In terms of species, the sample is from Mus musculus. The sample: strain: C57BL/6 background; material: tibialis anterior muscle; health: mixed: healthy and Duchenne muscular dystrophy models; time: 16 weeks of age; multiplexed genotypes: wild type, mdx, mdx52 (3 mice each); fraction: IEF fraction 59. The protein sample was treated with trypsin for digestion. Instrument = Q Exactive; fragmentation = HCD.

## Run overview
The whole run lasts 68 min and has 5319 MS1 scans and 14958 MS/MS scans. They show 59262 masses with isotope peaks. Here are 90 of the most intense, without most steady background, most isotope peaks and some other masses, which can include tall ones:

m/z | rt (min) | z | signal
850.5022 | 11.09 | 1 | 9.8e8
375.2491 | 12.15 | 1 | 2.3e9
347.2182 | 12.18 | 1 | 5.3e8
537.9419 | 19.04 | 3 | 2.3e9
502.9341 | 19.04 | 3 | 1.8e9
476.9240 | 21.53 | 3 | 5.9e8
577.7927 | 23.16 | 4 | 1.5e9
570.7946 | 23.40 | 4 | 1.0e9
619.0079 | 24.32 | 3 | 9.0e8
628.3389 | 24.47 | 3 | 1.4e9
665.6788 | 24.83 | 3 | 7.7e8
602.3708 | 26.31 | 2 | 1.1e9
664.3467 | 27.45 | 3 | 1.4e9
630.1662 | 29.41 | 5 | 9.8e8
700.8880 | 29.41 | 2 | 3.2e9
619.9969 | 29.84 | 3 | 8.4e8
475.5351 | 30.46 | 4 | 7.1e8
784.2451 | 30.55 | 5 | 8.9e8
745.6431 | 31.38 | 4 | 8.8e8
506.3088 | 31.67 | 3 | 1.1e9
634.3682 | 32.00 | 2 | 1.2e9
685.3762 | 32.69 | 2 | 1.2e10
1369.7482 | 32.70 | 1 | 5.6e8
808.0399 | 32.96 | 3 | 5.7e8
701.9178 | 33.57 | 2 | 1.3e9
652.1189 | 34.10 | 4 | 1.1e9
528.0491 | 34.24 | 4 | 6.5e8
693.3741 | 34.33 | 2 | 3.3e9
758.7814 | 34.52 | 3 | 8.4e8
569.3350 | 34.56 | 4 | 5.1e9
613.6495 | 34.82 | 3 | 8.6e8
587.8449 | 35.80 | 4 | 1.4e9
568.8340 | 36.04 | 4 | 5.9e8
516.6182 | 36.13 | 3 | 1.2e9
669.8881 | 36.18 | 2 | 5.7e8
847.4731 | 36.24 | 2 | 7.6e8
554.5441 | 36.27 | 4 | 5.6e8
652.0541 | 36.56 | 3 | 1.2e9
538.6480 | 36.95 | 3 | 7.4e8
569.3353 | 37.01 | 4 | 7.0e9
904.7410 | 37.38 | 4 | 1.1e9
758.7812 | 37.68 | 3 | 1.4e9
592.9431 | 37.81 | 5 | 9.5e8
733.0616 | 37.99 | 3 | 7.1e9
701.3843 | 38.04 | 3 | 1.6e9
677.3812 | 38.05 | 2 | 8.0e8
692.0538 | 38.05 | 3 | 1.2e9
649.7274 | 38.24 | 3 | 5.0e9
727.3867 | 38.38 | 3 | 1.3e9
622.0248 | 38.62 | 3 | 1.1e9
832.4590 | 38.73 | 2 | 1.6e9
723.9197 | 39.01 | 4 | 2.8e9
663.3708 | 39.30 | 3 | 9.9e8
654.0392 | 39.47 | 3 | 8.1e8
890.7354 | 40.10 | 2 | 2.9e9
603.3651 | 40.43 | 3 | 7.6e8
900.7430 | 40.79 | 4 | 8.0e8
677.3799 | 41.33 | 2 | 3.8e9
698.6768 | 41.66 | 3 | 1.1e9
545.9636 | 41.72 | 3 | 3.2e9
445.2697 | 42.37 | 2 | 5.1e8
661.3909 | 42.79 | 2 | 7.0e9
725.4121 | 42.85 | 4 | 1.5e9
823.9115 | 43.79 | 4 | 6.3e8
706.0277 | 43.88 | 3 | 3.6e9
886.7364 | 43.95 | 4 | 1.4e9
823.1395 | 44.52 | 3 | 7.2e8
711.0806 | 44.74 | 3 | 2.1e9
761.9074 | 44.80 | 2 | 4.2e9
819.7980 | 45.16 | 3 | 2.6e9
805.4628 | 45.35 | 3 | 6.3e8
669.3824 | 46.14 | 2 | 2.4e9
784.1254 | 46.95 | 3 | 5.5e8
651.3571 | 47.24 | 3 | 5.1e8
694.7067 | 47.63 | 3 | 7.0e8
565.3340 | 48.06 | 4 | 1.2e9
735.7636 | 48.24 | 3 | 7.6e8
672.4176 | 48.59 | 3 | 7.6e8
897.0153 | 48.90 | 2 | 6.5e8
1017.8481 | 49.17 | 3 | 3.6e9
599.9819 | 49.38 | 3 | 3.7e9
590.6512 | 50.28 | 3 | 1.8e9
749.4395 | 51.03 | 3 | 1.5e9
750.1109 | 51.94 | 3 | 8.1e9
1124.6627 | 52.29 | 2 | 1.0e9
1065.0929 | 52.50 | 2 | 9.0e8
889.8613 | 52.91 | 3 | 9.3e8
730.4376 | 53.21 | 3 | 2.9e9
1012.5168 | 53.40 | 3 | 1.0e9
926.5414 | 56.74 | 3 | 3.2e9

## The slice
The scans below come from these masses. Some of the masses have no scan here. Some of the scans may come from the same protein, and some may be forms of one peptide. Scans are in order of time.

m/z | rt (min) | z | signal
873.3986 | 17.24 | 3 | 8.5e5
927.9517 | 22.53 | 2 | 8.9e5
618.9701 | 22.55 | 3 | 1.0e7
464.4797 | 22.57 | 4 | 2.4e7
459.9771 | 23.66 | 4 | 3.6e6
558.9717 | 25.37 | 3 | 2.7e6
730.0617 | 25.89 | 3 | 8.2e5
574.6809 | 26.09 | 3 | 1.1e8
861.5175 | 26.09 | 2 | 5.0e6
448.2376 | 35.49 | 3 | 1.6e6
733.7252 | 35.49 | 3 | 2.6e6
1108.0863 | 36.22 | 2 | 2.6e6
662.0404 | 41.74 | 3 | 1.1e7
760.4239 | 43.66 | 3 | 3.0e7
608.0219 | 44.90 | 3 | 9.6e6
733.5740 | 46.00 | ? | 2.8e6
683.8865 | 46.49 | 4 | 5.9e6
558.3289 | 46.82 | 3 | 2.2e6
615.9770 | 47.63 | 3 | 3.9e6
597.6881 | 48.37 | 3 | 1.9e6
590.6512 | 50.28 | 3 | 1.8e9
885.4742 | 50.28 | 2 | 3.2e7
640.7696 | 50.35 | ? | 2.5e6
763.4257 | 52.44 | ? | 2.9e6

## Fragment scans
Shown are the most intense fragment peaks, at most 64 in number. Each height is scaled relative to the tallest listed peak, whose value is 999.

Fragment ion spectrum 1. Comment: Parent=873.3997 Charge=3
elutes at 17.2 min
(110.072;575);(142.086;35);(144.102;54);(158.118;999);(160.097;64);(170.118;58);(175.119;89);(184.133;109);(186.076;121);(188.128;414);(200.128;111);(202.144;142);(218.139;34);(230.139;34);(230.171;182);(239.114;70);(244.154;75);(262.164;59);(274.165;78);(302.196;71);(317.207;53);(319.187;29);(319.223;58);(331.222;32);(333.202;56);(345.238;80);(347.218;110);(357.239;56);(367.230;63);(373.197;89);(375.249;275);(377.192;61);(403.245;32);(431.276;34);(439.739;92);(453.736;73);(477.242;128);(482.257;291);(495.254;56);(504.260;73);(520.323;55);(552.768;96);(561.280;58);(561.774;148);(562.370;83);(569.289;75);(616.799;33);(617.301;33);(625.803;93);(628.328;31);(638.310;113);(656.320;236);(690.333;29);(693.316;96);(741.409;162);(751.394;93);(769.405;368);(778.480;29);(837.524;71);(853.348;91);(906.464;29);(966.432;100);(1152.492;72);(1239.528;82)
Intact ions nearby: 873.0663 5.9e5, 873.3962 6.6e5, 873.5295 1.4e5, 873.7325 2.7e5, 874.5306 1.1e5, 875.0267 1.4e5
Matched peaks: 175.119 [y1 +R], 477.242 [y4 +SSQ], 693.316 [y6 +SE], 853.348 [y7 +C(cam)], 966.432 [y8 +L], 1152.492 [y10 +GE], 1239.528 [y11 +S], 367.230 [b1 +(tmt)-H], 482.257 [b2 +D], 569.289 [b3 +S], 656.320 [b4 +S], 769.405 [b5 +L], 906.464 [b6 +H], 453.736 [b6 2+], 504.260 [b7 2+ +T], 561.774 [b8 2+ +D], 625.803 [b9 2+ +Q], 638.310 [b4-H2O], 751.394 [b5-H2O], 495.254 [b7-H2O 2+], 552.768 [b8-H2O 2+], 616.799 [b9-H2O 2+], 628.328 [a4], 741.409 [a5], 239.114 [internal HT], 110.072 [immonium H], 230.171 [cleaved tag], 617.301 [b9-H2O 2+ isotope]
ID: (tmt)-HDSSLHTDQQSGELC(cam)SESSQR via the M+1 peak
Certainty: 99%
Runners-up: n/a

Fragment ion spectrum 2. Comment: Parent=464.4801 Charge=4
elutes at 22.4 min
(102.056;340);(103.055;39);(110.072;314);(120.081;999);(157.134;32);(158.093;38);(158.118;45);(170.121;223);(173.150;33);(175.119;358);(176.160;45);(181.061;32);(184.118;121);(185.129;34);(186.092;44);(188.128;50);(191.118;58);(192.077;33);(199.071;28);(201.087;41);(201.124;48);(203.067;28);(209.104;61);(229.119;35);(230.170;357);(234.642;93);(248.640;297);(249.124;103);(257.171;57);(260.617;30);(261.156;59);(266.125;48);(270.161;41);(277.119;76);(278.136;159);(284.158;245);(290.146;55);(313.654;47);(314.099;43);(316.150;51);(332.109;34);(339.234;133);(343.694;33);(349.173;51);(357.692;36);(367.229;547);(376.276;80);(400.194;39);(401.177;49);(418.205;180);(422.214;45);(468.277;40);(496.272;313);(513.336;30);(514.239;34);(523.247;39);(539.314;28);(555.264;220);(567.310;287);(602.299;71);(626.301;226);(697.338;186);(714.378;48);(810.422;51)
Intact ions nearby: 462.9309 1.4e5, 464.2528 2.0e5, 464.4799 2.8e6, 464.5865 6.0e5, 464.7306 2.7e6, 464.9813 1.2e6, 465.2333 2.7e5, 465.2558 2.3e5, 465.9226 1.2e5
Matched peaks: 175.119 [y1 +R], 290.146 [y2 +D], 418.205 [y3 +Q], 555.264 [y4 +H], 278.136 [y4 2+], 626.301 [y5 +A], 313.654 [y5 2+], 697.338 [y6 +A], 349.173 [y6 2+], 810.422 [y7 +L], 367.229 [b1 +(tmt)-H], 184.118 [b1 2+], 496.272 [b2 +E], 248.640 [b2 2+], 567.310 [b3 +A], 284.158 [b3 2+], 714.378 [b4 +F], 357.692 [b4 2+], 422.214 [b5 2+ +E], 523.247 [b7 2+ +SD], 158.093 [y1-NH3], 400.194 [y3-H2O], 401.177 [y3-NH3], 514.239 [b7-H2O 2+], 339.234 [a1], 468.277 [a2], 539.314 [a3], 157.134 [internal LA-CO], 185.129 [internal LA], 201.087 [internal EA], 201.124 [internal DL-CO], 203.067 [internal SD], 209.104 [internal AH], 229.119 [internal DL], 249.124 [internal FE-CO], 266.125 [internal HQ], 277.119 [internal FE], 314.099 [internal ESD-H2O], 316.150 [internal SDL], 332.109 [internal ESD], 102.056 [immonium E], 110.072 [immonium H], 120.081 [immonium F], 230.170 [cleaved tag]
ID: (tmt)-HEAFESDLAAHQDR
Certainty: 99%
Runners-up: n/a

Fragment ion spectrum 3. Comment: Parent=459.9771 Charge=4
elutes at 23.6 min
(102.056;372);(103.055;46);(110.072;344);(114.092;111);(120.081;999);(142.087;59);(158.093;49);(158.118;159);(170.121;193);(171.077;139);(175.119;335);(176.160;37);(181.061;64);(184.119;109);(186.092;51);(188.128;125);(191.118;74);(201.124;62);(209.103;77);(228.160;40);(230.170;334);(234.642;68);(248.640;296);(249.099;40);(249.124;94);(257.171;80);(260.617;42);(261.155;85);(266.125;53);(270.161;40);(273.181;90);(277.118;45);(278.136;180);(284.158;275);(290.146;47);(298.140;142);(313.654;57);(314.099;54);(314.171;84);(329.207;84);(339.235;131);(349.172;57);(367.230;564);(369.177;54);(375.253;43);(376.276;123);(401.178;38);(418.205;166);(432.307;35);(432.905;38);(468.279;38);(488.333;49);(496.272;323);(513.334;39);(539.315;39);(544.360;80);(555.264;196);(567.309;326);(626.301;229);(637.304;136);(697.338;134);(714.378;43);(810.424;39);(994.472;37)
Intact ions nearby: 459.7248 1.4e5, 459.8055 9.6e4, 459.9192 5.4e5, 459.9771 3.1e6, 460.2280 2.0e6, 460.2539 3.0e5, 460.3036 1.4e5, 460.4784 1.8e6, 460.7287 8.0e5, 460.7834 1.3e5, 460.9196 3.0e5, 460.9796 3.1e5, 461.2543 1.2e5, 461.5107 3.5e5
Against scan 2, this peptide measures about 18.01 Da lighter. Shared peaks include that scan's y3, y4, y4 2+, y5, y5 2+, y6, y6 2+ and y7.
Matched peaks: 175.119 [y1 +R], 290.146 [y2 +D], 418.205 [y3 +Q], 555.264 [y4 +H], 278.136 [y4 2+], 626.301 [y5 +A], 313.654 [y5 2+], 697.338 [y6 +A], 349.172 [y6 2+], 810.424 [y7 +L], 994.472 [y9 +SD(-h2o)], 367.230 [b1 +(tmt)-H], 184.119 [b1 2+], 496.272 [b2 +E], 248.640 [b2 2+], 567.309 [b3 +A], 284.158 [b3 2+], 714.378 [b4 +F], 158.093 [y1-NH3], 401.178 [y3-NH3], 339.235 [a1], 468.279 [a2], 539.315 [a3], 209.103 [internal AH], 249.124 [internal FE-CO], 266.125 [internal HQ], 277.118 [internal FE], 298.140 [internal SD(-h2o)L], 314.099 [internal ESD(-h2o)], 369.177 [internal SD(-h2o)LA], 102.056 [immonium E], 110.072 [immonium H], 120.081 [immonium F], 230.170 [cleaved tag]
ID: (tmt)-HEAFESD(-h2o)LAAHQDR
Certainty: 65%
Runners-up: (tmt)-HEAFES(-h2o)DLAAHQDR (15%); (tmt)-HEAFE(-h2o)SDLAAHQDR (5%)
Too few site-determining ions to place the modification firmly.

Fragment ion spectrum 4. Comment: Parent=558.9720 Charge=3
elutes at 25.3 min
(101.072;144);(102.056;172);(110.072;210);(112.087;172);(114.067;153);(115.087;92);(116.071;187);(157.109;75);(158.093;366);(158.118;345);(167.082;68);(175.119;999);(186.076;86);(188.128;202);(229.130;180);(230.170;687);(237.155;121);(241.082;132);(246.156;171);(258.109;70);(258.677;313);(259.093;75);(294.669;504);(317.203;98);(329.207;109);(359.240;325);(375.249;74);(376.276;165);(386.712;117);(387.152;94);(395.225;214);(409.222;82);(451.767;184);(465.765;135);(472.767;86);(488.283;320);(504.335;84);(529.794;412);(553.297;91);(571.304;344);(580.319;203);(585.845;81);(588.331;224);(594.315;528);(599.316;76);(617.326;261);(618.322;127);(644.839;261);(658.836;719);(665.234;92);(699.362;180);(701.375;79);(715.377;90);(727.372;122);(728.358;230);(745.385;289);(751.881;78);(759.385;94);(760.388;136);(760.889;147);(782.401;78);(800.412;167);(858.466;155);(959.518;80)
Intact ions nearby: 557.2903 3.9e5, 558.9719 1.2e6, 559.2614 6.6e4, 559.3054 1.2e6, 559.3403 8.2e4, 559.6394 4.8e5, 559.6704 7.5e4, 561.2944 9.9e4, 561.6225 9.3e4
Matched peaks: 175.119 [y1 +R], 246.156 [y2 +A], 359.240 [y3 +L], 488.283 [y4 +E], 617.326 [y5 +E], 745.385 [y6 +Q], 858.466 [y7 +L], 959.518 [y8 +T], 317.203 [b1 +(tmt)-S], 237.155 [b2 2+ +R], 588.331 [b3 +D], 294.669 [b3 2+], 409.222 [b5 2+ +QT], 465.765 [b6 2+ +L], 529.794 [b7 2+ +Q], 594.315 [b8 2+ +E], 658.836 [b9 2+ +E], 715.377 [b10 2+ +L], 157.109 [y1-H2O], 158.093 [y1-NH3], 229.130 [y2-NH3], 599.316 [y5-H2O], 727.372 [y6-H2O], 728.358 [y6-NH3], 571.304 [b3-NH3], 699.362 [b4-NH3], 800.412 [b5-NH3], 553.297 [precursor-NH3 3+], 241.082 [internal EE-H2O], 258.109 [internal QE], 259.093 [internal EE], 387.152 [internal QEE], 101.072 [immonium Q], 102.056 [immonium E], 112.087 [immonium R-NH3], 230.170 [cleaved tag]
ID: (tmt)-SRDQTLQEELAR
Certainty: 99%
Runners-up: n/a

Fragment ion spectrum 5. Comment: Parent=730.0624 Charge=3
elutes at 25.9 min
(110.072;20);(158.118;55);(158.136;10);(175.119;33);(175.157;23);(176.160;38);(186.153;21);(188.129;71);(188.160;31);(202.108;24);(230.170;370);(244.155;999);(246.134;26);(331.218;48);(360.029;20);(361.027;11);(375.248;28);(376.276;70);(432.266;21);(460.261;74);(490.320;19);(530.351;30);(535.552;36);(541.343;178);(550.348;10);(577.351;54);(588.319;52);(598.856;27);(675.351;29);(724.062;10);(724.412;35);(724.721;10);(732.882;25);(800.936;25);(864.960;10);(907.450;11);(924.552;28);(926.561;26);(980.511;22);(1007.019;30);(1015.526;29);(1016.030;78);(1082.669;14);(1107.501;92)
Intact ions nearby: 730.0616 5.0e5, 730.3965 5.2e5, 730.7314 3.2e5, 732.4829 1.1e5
Matched peaks: 376.276 [y1 +K(tmt)], 490.320 [y2 +N], 577.351 [y3 +S], 724.412 [y4 +F], 541.343 [y5 2+ +K(tmt)], 598.856 [y6 2+ +D], 800.936 [y10 2+], 864.960 [y11 2+ +Q], 331.218 [b1 +(tmt)-T], 460.261 [b2 +E], 588.319 [b3 +Q], 675.351 [b4 +S], 1107.501 [b8], 732.882 [b9 2+ +K(tmt)], 432.266 [a2], 724.062 [precursor-H2O 3+], 230.170 [cleaved tag]
ID: (tmt)-TEQSTSEDK(tmt)FSNK(tmt)
Certainty: 99%
Runners-up: n/a

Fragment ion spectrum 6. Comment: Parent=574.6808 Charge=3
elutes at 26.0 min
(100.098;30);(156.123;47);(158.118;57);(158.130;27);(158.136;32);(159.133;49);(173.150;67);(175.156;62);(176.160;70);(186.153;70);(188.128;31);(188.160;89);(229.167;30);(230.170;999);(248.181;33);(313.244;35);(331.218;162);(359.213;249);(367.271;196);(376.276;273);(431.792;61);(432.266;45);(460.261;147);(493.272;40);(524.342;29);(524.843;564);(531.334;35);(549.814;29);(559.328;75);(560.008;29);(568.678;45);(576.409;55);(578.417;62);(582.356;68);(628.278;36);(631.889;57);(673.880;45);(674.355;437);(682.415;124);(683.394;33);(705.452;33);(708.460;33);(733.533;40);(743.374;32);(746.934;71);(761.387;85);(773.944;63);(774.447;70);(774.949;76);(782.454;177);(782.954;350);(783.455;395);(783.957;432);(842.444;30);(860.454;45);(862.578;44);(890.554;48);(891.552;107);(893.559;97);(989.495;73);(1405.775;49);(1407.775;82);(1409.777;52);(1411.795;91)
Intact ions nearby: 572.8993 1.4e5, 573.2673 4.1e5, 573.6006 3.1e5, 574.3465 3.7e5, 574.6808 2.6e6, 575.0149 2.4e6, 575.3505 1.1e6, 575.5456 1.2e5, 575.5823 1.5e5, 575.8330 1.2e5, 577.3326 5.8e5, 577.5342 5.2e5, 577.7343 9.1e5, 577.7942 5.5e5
Matched peaks: 376.276 [y1 +K(tmt)], 733.533 [y2 +K(tmt)], 367.271 [y2 2+], 862.578 [y3 +E], 431.792 [y3 2+], 524.843 [y5 2+ +SV], 582.356 [y6 2+ +D], 631.889 [y7 2+ +V], 682.415 [y8 2+ +T], 359.213 [b1 +(tmt)-E], 460.261 [b2 +T], 559.328 [b3 +V], 674.355 [b4 +D], 761.387 [b5 +S], 860.454 [b6 +V], 989.495 [b7 +E], 673.880 [b8 2+ +K(tmt)], 743.374 [b5-H2O], 842.444 [b6-H2O], 331.218 [a1], 432.266 [a2], 531.334 [a3], 568.678 [precursor-H2O 3+], 230.170 [cleaved tag]
ID: (tmt)-ETVDSVEK(tmt)K(tmt)
Certainty: 99%
Runners-up: n/a

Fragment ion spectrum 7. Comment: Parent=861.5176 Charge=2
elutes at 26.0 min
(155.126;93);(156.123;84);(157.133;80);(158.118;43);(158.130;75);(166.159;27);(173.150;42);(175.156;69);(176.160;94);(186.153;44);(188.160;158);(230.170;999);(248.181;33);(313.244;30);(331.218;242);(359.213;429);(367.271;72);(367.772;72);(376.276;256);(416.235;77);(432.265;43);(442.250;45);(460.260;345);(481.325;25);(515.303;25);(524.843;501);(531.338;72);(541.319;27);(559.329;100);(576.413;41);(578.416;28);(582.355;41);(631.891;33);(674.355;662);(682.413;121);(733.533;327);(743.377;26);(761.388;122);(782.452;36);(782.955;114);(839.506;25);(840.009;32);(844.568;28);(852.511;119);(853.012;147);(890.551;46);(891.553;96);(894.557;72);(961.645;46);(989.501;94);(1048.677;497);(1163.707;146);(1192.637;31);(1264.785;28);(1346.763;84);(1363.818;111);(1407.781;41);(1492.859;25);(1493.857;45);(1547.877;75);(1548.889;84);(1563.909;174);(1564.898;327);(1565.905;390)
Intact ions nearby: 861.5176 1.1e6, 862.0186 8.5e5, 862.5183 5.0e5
The same neutral mass as scan 6, at another charge and at about the same time. Recurring here: scan 6's b5, b7, y1, y2, y5 2+, y6 2+, y7 2+ and y8 2+.
Matched peaks: 376.276 [y1 +K(tmt)], 733.533 [y2 +K(tmt)], 961.645 [y4 +VE], 481.325 [y4 2+], 1048.677 [y5 +S], 524.843 [y5 2+], 1163.707 [y6 +D], 582.355 [y6 2+], 631.891 [y7 2+ +V], 1363.818 [y8 +T], 682.413 [y8 2+], 359.213 [b1 +(tmt)-E], 460.260 [b2 +T], 559.329 [b3 +V], 674.355 [b4 +D], 761.388 [b5 +S], 989.501 [b7 +VE], 1346.763 [b8 +K(tmt)], 844.568 [y3-H2O], 442.250 [b2-H2O], 541.319 [b3-H2O], 743.377 [b5-H2O], 331.218 [a1], 432.265 [a2], 531.338 [a3], 852.511 [precursor-H2O 2+], 230.170 [cleaved tag], 853.012 [precursor-H2O 2+ isotope]
ID: (tmt)-ETVDSVEK(tmt)K(tmt)
Certainty: 99%
Runners-up: n/a

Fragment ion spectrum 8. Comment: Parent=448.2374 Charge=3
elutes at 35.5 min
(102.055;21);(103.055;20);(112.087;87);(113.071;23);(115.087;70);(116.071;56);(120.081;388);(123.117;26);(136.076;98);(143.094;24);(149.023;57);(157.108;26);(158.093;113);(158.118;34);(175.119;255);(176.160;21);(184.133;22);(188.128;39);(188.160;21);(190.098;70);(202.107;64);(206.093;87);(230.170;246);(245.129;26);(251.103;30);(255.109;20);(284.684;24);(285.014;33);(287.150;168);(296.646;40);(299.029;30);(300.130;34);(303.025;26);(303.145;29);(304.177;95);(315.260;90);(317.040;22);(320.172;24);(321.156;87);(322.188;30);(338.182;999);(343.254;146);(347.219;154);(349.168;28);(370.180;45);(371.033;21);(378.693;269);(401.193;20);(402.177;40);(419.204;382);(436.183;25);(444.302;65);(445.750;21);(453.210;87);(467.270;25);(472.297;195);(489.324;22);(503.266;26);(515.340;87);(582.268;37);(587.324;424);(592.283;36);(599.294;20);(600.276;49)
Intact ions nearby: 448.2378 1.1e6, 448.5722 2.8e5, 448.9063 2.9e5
Matched peaks: 175.119 [y1 +R], 338.182 [y2 +Y], 453.210 [y3 +D], 378.693 [y5 2+ +FR], 343.254 [b1 +(tmt)-L], 472.297 [b2 +E], 587.324 [b3 +D], 445.750 [b5 2+ +FR], 503.266 [b6 2+ +D], 157.108 [y1-H2O], 158.093 [y1-NH3], 320.172 [y2-H2O], 321.156 [y2-NH3], 436.183 [y3-NH3], 592.283 [y4-NH3], 296.646 [y4-NH3 2+], 370.180 [y5-NH3 2+], 315.260 [a1], 444.302 [a2], 304.177 [internal FR], 419.204 [internal DFR], 582.268 [internal FRDY], 102.055 [immonium E], 112.087 [immonium R-NH3], 120.081 [immonium F], 136.076 [immonium Y], 230.170 [cleaved tag]
ID: (tmt)-LEDFRDYR
Certainty: 99%
Runners-up: n/a

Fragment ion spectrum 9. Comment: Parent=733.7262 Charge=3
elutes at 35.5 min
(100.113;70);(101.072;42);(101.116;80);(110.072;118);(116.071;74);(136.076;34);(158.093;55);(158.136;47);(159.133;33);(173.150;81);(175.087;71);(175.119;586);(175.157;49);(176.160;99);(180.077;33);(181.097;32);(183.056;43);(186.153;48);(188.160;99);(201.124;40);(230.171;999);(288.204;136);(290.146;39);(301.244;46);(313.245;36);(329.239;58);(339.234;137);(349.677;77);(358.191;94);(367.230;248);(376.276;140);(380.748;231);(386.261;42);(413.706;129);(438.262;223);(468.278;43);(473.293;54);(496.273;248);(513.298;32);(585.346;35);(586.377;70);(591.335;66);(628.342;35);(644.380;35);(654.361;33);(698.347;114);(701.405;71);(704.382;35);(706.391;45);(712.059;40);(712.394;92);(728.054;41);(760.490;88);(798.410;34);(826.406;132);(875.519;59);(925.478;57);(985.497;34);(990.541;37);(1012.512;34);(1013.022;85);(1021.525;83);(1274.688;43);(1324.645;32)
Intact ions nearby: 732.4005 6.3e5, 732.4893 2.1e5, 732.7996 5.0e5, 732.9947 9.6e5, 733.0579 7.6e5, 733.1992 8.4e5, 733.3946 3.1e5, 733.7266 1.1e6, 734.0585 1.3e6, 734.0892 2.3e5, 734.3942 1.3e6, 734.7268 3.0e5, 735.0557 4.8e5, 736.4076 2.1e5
Matched peaks: 175.119 [y1 +R], 290.146 [y2 +D], 760.490 [y4 +IK(tmt)], 380.748 [y4 2+], 875.519 [y5 +D], 438.262 [y5 2+], 990.541 [y6 +D], 1274.688 [y9 +NGL], 367.230 [b1 +(tmt)-H], 496.273 [b2 +E], 698.347 [b3 +W(ox)], 349.677 [b3 2+], 826.406 [b4 +Q], 413.706 [b4 2+], 925.478 [b5 +V], 1324.645 [b9], 1013.022 [b13 2+], 158.093 [y1-NH3], 339.234 [a1], 468.278 [a2], 798.410 [a4], 728.054 [precursor-NH3 3+], 473.293 [internal K(tmt)D], 586.377 [internal DIK(tmt)], 701.405 [internal DDIK(tmt)], 101.072 [immonium Q], 110.072 [immonium H], 230.171 [cleaved tag]
ID: (tmt)-HEW(ox)QVNGLDDIK(tmt)DR
Certainty: 90%
Runners-up: n/a

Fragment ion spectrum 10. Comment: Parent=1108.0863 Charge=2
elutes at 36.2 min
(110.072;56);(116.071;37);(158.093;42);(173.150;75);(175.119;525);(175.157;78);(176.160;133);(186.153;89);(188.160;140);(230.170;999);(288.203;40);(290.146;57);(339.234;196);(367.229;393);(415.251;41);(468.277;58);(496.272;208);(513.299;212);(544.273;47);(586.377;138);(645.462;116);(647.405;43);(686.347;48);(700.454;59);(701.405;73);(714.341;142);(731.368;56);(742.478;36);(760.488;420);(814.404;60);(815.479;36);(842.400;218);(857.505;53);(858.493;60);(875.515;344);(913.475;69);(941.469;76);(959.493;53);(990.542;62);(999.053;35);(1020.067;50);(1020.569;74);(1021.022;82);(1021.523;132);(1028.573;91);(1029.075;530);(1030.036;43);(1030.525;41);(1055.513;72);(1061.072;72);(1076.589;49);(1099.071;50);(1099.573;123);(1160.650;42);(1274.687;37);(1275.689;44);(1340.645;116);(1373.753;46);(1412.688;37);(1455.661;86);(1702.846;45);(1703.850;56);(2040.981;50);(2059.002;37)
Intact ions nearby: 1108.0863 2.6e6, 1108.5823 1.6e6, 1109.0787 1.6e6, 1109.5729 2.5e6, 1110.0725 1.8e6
Relative to scan 9, the neutral mass is about 16.00 Da heavier. Recurring here: that scan's b1, b2, y1, y2, y4, y5, y6 and y9. Moved by the same mass, divided by the ion's charge: that scan's b3 to 714.341, b4 to 842.400, b5 to 941.469, b9 to 1340.645, b13 2+ to 1021.022.
Matched peaks: 175.119 [y1 +R], 290.146 [y2 +D], 647.405 [y3 +K(tmt)], 760.488 [y4 +I], 875.515 [y5 +D], 990.542 [y6 +D], 1160.650 [y8 +GL], 1274.687 [y9 +N], 1373.753 [y10 +V], 367.229 [b1 +(tmt)-H], 496.272 [b2 +E], 714.341 [b3 +W(diox)], 842.400 [b4 +Q], 941.469 [b5 +V], 1055.513 [b6 +N], 1340.645 [b9 +GLD], 1455.661 [b10 +D], 1021.022 [b13 2+ +IK(tmt)D], 158.093 [y1-NH3], 742.478 [y4-H2O], 857.505 [y5-H2O], 858.493 [y5-NH3], 1702.846 [y12-NH3], 339.234 [a1], 468.277 [a2], 686.347 [a3], 814.404 [a4], 913.475 [a5], 1099.071 [precursor-H2O 2+], 1099.573 [precursor-NH3 2+], 586.377 [internal DIK(tmt)], 701.405 [internal DDIK(tmt)], 110.072 [immonium H], 230.170 [cleaved tag], 1021.523 [b13 2+ isotope], 1275.689 [y9 isotope], 1703.850 [y12-NH3 isotope]
ID: (tmt)-HEW(diox)QVNGLDDIK(tmt)DR
Certainty: 90%
Runners-up: n/a

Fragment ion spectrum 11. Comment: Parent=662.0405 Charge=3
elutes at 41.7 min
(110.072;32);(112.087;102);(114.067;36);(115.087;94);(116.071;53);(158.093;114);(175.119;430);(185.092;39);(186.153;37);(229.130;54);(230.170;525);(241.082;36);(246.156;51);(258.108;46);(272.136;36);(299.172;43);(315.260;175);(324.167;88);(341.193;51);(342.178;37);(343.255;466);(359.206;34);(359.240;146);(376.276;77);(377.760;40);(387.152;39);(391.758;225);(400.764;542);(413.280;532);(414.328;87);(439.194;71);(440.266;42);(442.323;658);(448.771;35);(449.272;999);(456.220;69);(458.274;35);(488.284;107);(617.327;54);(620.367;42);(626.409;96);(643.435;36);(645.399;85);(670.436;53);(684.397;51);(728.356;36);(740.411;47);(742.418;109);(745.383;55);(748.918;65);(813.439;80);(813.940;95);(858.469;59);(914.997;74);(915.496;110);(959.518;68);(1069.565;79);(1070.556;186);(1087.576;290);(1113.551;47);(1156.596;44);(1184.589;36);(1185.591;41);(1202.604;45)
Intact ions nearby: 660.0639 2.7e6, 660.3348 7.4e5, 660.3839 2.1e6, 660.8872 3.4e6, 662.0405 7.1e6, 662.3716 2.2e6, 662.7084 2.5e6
Relative to scan 4, the neutral mass is about 309.21 Da heavier. Recurring here: that scan's y1, y2, y3, y4, y5, y6, y7 and y8. Moved by the same mass, divided by the ion's charge: scan 4's b1 to 626.409 (b4 here), b2 2+ to 391.758 (b5 2+ here), b3 2+ to 449.272 (b6 2+ here), b6 2+ to 620.367 (b9 2+ here), b7 2+ to 684.397 (b10 2+ here).
Matched peaks: 175.119 [y1 +R], 246.156 [y2 +A], 359.240 [y3 +L], 488.284 [y4 +E], 617.327 [y5 +E], 745.383 [y6 +Q], 858.469 [y7 +L], 959.518 [y8 +T], 1087.576 [y9 +Q], 1202.604 [y10 +D], 343.255 [b1 +(tmt)-L], 442.323 [b2 +V], 626.409 [b4 +PS], 391.758 [b5 2+ +R], 449.272 [b6 2+ +D], 620.367 [b9 2+ +QTL], 684.397 [b10 2+ +Q], 748.918 [b11 2+ +E], 813.439 [b12 2+ +E], 158.093 [y1-NH3], 229.130 [y2-NH3], 728.356 [y6-NH3], 1069.565 [y9-H2O], 1070.556 [y9-NH3], 1184.589 [y10-H2O], 440.266 [b6-H2O 2+], 740.411 [b11-NH3 2+], 315.260 [a1], 414.328 [a2], 185.092 [internal PS], 258.108 [internal QE], 272.136 [internal RD], 341.193 [internal PSR], 387.152 [internal QEE], 456.220 [internal PSRD], 112.087 [immonium R-NH3], 230.170 [cleaved tag], 813.940 [b12 2+ isotope], 1185.591 [y10-H2O isotope]
ID: (tmt)-LVPSRDQTLQEELAR
Certainty: 99%
Runners-up: n/a

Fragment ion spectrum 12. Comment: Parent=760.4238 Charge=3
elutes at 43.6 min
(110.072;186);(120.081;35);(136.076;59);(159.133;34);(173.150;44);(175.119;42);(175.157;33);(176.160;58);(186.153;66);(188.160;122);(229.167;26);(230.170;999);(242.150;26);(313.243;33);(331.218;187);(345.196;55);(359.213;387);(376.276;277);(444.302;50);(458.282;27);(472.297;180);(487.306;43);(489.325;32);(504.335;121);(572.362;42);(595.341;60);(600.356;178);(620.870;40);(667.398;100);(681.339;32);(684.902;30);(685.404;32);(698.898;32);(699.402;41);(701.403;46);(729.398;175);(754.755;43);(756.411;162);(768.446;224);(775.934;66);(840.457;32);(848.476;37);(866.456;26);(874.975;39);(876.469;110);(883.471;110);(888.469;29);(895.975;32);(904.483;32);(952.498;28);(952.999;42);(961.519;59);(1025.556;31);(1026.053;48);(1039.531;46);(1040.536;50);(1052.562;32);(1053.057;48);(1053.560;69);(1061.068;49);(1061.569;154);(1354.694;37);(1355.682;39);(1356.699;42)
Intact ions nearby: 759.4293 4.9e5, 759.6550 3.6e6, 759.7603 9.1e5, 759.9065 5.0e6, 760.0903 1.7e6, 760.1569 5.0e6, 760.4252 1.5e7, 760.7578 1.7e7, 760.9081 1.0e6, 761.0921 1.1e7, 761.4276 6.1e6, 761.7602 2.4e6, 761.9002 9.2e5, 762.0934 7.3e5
Matched peaks: 376.276 [y1 +K(tmt)], 504.335 [y2 +Q], 667.398 [y3 +Y], 768.446 [y4 +T], 883.471 [y5 +D], 620.870 [y6 2+ +K(tmt)], 775.934 [y8 2+ +FY], 840.457 [y9 2+ +E], 904.483 [y10 2+ +Q], 359.213 [b1 +(tmt)-E], 472.297 [b2 +L], 600.356 [b3 +Q], 729.398 [b4 +E], 876.469 [b5 +F], 1039.531 [b6 +Y], 698.898 [b7 2+ +K(tmt)], 756.411 [b8 2+ +D], 888.469 [b10 2+ +TY], 952.498 [b11 2+ +Q], 487.306 [y2-NH3], 895.975 [y10-NH3 2+], 331.218 [a1], 444.302 [a2], 572.362 [a3], 701.403 [a4], 848.476 [a5], 754.755 [precursor-NH3 3+], 242.150 [internal LQ], 120.081 [immonium F], 136.076 [immonium Y], 230.170 [cleaved tag], 699.402 [b7 2+ isotope], 952.999 [b11 2+ isotope], 1040.536 [b6 isotope]
ID: (tmt)-ELQEFYK(tmt)DTYQK(tmt)
Certainty: 99%
Runners-up: n/a

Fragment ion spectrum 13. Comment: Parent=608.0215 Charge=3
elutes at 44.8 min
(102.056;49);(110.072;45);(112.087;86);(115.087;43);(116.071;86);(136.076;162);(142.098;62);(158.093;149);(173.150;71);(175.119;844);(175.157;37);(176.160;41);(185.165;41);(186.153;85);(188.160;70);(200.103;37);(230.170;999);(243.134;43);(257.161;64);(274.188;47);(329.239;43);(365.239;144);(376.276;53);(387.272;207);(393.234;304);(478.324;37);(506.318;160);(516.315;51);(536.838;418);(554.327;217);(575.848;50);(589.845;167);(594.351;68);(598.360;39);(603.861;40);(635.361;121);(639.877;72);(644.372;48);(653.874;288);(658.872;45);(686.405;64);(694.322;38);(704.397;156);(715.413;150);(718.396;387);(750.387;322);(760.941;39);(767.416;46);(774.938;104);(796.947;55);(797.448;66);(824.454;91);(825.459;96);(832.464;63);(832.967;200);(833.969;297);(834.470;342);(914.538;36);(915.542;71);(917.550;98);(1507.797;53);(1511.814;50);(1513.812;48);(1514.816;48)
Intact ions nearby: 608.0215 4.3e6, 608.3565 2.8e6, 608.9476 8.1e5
Matched peaks: 175.119 [y1 +R], 274.188 [y2 +V], 387.272 [y3 +L], 516.315 [y4 +E], 644.372 [y5 +Q], 715.413 [y6 +A], 536.838 [y7 2+ +K(tmt)], 594.351 [y8 2+ +D], 658.872 [y9 2+ +E], 393.234 [b1 +(tmt)-Y], 506.318 [b2 +L], 635.361 [b3 +E], 750.387 [b4 +D], 554.327 [b5 2+ +K(tmt)], 589.845 [b6 2+ +A], 653.874 [b7 2+ +Q], 718.396 [b8 2+ +E], 774.938 [b9 2+ +L], 158.093 [y1-NH3], 257.161 [y2-NH3], 365.239 [a1], 478.324 [a2], 200.103 [internal AQ], 243.134 [internal LE], 686.405 [internal K(tmt)AQE], 102.056 [immonium E], 112.087 [immonium R-NH3], 136.076 [immonium Y], 230.170 [cleaved tag]
ID: (tmt)-YLEDK(tmt)AQELVR
Certainty: 99%
Runners-up: n/a

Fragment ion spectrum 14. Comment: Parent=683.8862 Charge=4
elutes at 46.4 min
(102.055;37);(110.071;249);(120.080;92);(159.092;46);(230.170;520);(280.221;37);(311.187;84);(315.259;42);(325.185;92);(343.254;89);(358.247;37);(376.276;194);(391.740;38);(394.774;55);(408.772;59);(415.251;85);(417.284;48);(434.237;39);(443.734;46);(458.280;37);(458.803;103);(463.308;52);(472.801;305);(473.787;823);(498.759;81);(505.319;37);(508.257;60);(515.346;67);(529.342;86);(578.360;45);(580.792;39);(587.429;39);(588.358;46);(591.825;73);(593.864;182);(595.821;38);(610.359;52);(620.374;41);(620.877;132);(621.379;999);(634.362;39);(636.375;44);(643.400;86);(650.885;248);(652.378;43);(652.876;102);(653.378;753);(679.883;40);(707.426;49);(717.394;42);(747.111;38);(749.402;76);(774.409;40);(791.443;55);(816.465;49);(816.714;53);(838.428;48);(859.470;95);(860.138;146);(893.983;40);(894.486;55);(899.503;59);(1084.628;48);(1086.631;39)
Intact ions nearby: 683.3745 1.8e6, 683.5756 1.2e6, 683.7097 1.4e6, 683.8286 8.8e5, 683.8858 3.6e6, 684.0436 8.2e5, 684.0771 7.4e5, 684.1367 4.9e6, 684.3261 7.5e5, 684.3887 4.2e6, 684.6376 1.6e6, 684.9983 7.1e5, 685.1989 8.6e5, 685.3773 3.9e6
Matched peaks: 376.276 [y1 +K(tmt)], 643.400 [y4 +N(-nh3)GL], 473.787 [y6 2+ +FR], 595.821 [y8 2+ +ED], 838.428 [y12 2+], 587.429 [b1 +(tmt)-K(tmt)], 358.247 [b3 2+ +AG], 408.772 [b4 2+ +T], 472.801 [b5 2+ +Q], 529.342 [b6 2+ +I], 593.864 [b7 2+ +E], 650.885 [b8 2+ +N], 707.426 [b9 2+ +I], 893.983 [b12 2+ +EED], 391.740 [y5-NH3 2+], 102.055 [immonium E], 120.080 [immonium F], 230.170 [cleaved tag], 894.486 [b12 2+ isotope]
ID: (tmt)-K(tmt)AGTQIENIEEDFRN(-nh3)GLK(tmt)
Certainty: 70%
Runners-up: none of these (30%)

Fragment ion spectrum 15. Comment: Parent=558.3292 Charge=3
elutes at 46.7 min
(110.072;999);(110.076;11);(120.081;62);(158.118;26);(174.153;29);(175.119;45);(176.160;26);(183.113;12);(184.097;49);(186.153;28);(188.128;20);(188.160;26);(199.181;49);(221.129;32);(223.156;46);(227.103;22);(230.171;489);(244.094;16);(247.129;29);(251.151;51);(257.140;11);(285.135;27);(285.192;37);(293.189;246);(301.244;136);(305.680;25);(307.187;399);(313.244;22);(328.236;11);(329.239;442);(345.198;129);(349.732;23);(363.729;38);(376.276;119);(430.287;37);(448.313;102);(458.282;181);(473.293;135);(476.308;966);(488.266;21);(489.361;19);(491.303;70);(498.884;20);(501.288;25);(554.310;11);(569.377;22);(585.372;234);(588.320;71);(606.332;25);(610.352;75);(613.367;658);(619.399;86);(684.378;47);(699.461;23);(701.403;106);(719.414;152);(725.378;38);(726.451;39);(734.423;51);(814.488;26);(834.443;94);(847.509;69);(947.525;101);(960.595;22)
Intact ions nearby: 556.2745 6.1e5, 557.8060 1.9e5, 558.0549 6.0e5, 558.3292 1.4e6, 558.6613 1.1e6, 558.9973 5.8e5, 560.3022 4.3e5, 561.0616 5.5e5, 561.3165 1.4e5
Matched peaks: 376.276 [y1 +K(tmt)], 491.303 [y2 +D], 719.414 [y3 +K(succ)], 834.443 [y4 +D], 947.525 [y5 +L], 329.239 [b1 +(tmt)-V], 476.308 [b2 +F], 613.367 [b3 +H], 307.187 [b3 2+], 726.451 [b4 +I], 363.729 [b4 2+], 473.293 [y2-H2O], 701.403 [y3-H2O], 301.244 [a1], 448.313 [a2], 585.372 [a3], 223.156 [internal HI-CO], 251.151 [internal HI], 257.140 [internal FH-CO], 285.135 [internal FH], 110.072 [immonium H], 120.081 [immonium F], 230.171 [cleaved tag]
ID: (tmt)-VFHILDK(succ)DK(tmt)
Certainty: 90%
Runners-up: n/a

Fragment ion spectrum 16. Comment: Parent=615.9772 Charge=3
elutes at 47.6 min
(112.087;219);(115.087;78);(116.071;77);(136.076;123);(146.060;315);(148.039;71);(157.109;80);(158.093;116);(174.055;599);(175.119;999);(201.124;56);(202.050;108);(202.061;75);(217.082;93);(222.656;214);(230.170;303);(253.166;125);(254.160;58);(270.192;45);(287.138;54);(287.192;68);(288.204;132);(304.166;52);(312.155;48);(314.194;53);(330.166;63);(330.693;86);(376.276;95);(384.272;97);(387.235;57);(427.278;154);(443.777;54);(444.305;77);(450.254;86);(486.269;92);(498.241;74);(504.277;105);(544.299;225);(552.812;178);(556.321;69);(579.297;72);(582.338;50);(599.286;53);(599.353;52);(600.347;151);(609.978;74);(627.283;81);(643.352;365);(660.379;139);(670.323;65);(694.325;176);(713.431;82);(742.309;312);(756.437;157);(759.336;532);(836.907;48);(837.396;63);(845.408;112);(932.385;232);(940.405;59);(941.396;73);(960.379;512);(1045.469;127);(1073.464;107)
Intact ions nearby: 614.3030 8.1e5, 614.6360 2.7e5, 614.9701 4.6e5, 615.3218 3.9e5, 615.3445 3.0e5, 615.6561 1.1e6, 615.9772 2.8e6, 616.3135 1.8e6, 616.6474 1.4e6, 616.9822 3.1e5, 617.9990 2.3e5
Matched peaks: no ion series assigned
ID: unassigned

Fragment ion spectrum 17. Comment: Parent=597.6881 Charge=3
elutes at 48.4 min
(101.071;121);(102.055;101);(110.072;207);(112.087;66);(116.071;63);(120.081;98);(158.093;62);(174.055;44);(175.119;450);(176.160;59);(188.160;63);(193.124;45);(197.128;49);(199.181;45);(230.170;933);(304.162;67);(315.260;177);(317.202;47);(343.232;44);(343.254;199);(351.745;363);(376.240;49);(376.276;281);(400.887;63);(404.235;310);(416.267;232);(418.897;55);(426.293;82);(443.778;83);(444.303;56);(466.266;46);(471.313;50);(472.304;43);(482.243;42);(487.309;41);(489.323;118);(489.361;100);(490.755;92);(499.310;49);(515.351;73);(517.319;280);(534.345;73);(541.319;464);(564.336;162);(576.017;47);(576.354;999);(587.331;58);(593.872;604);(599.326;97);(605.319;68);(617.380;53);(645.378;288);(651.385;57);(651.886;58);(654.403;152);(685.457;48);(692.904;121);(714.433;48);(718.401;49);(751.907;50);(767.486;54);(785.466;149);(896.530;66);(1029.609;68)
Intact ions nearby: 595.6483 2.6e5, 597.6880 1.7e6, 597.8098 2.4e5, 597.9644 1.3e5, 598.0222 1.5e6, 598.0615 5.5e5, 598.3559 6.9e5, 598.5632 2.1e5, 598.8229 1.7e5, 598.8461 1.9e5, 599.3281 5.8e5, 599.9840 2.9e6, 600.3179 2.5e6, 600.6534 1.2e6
Matched peaks: 175.119 [y1 +R], 351.745 [y4 2+ +GLK(tmt)], 416.267 [y5 2+ +E], 593.872 [y8 2+ +LLE], 651.385 [y9 2+ +D], 343.254 [b1 +(tmt)-L], 605.319 [b3 +M(ox)D], 718.401 [b4 +L], 158.093 [y1-NH3], 515.351 [y2-NH3], 685.457 [y4-NH3], 343.232 [y4-NH3 2+], 426.293 [b2-CH4SO], 541.319 [b3-CH4SO], 654.403 [b4-CH4SO], 767.486 [b5-CH4SO], 896.530 [b6-CH4SO], 315.260 [a1], 576.354 [precursor-CH4SO 3+], 102.055 [immonium E], 112.087 [immonium R-NH3], 230.170 [cleaved tag], 651.886 [y9 2+ isotope]
ID: (tmt)-LM(ox)DLLEEGLK(tmt)R
Certainty: 99%
Runners-up: n/a

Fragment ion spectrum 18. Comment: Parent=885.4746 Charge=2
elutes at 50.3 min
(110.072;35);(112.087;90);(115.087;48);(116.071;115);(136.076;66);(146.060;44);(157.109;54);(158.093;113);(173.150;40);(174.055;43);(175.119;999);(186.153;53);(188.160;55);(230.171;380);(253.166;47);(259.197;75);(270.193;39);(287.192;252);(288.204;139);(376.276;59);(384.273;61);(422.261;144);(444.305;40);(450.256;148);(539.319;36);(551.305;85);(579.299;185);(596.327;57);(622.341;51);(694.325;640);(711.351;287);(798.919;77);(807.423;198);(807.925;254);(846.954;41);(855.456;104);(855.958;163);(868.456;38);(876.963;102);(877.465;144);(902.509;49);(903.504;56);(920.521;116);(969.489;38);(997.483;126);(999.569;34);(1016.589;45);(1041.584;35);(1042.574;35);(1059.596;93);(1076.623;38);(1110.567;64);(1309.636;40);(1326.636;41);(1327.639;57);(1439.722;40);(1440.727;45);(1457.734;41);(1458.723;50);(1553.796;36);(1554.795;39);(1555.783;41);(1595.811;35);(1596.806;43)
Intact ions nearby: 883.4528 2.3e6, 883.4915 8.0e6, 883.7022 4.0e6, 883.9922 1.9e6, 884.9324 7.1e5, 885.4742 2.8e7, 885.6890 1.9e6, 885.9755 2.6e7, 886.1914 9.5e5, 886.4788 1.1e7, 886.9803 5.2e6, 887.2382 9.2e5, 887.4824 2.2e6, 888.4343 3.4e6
Matched peaks: 175.119 [y1 +R], 444.305 [y3 +IR], 1076.623 [y8], 596.327 [y9 2+ +D], 287.192 [b1 +(tmt)-G], 450.256 [b2 +Y], 579.299 [b3 +E], 694.325 [b4 +D], 997.483 [b6 +W(kyn)L], 1110.567 [b7 +L], 1326.636 [b9 +SE], 1439.722 [b10 +I], 157.109 [y1-H2O], 158.093 [y1-NH3], 1059.596 [y8-NH3], 259.197 [a1], 422.261 [a2], 551.305 [a3], 969.489 [a6], 876.963 [precursor-NH3 2+], 270.193 [internal IR], 112.087 [immonium R-NH3], 136.076 [immonium Y], 230.171 [cleaved tag], 877.465 [precursor-NH3 2+ isotope], 1327.639 [b9 isotope], 1440.727 [b10 isotope]
ID: (tmt)-GYEDW(kyn)LLSEIRR
Certainty: 90%
Runners-up: n/a

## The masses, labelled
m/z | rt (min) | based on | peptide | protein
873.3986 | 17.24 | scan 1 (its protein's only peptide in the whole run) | (tmt)-HDSSLHTDQQSGELC(cam)SESSQR via the M+1 peak | Akap9 (rests on one peptide)
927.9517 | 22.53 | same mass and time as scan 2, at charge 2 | (tmt)-HEAFESDLAAHQDR | Actn3 (or a close relative)
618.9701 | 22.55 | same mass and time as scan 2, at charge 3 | (tmt)-HEAFESDLAAHQDR | Actn3 (or a close relative)
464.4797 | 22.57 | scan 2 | (tmt)-HEAFESDLAAHQDR | Actn3 (or a close relative)
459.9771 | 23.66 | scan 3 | (tmt)-HEAFESD(-h2o)LAAHQDR (site uncertain) | Actn3 (or a close relative)
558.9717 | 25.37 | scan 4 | (tmt)-SRDQTLQEELAR | Actn3
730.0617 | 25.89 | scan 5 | (tmt)-TEQSTSEDK(tmt)FSNK(tmt) | Slk
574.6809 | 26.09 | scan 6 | (tmt)-ETVDSVEK(tmt)K(tmt) | Lamb1
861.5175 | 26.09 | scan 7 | (tmt)-ETVDSVEK(tmt)K(tmt) | Lamb1
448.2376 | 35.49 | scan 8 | (tmt)-LEDFRDYR | Actn3 (or a close relative)
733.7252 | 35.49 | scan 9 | (tmt)-HEW(ox)QVNGLDDIK(tmt)DR | Cfl2
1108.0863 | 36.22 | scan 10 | (tmt)-HEW(diox)QVNGLDDIK(tmt)DR | Cfl2
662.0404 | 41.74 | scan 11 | (tmt)-LVPSRDQTLQEELAR | Actn3
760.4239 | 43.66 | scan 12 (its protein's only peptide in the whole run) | (tmt)-ELQEFYK(tmt)DTYQK(tmt) | Cd9 (rests on one peptide)
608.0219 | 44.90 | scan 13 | (tmt)-YLEDK(tmt)AQELVR | Lamb1
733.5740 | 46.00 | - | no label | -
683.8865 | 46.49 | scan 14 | (tmt)-K(tmt)AGTQIENIEEDFRN(-nh3)GLK(tmt) (uncertain) | Actn3 (or a close relative), if the peptide is right
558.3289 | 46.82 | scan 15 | (tmt)-VFHILDK(succ)DK(tmt) | Pvalb
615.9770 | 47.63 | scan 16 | no label | -
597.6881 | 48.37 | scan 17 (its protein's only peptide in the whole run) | (tmt)-LM(ox)DLLEEGLK(tmt)R | Rars1 (rests on one peptide)
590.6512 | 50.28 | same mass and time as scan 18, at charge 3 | (tmt)-GYEDW(kyn)LLSEIRR | Actn3
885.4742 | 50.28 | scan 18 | (tmt)-GYEDW(kyn)LLSEIRR | Actn3
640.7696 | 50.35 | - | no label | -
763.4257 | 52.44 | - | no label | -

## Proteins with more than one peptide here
- Scans 2, 3, 4, 8, 11 and 18: 5 peptides of Alpha-actinin-3 (Actn3, O88990). These scans cover residues 326-333, 390-401, 450-463 and 623-637 of its 900 residues. 2 of the peptides could also come from a close relative. Scan 14 may belong here too.
- Scans 6, 7 and 13: 2 peptides of Laminin subunit beta-1 (Lamb1, P02469). These scans cover residues 1218-1226 and 1753-1763 of its 1786 residues.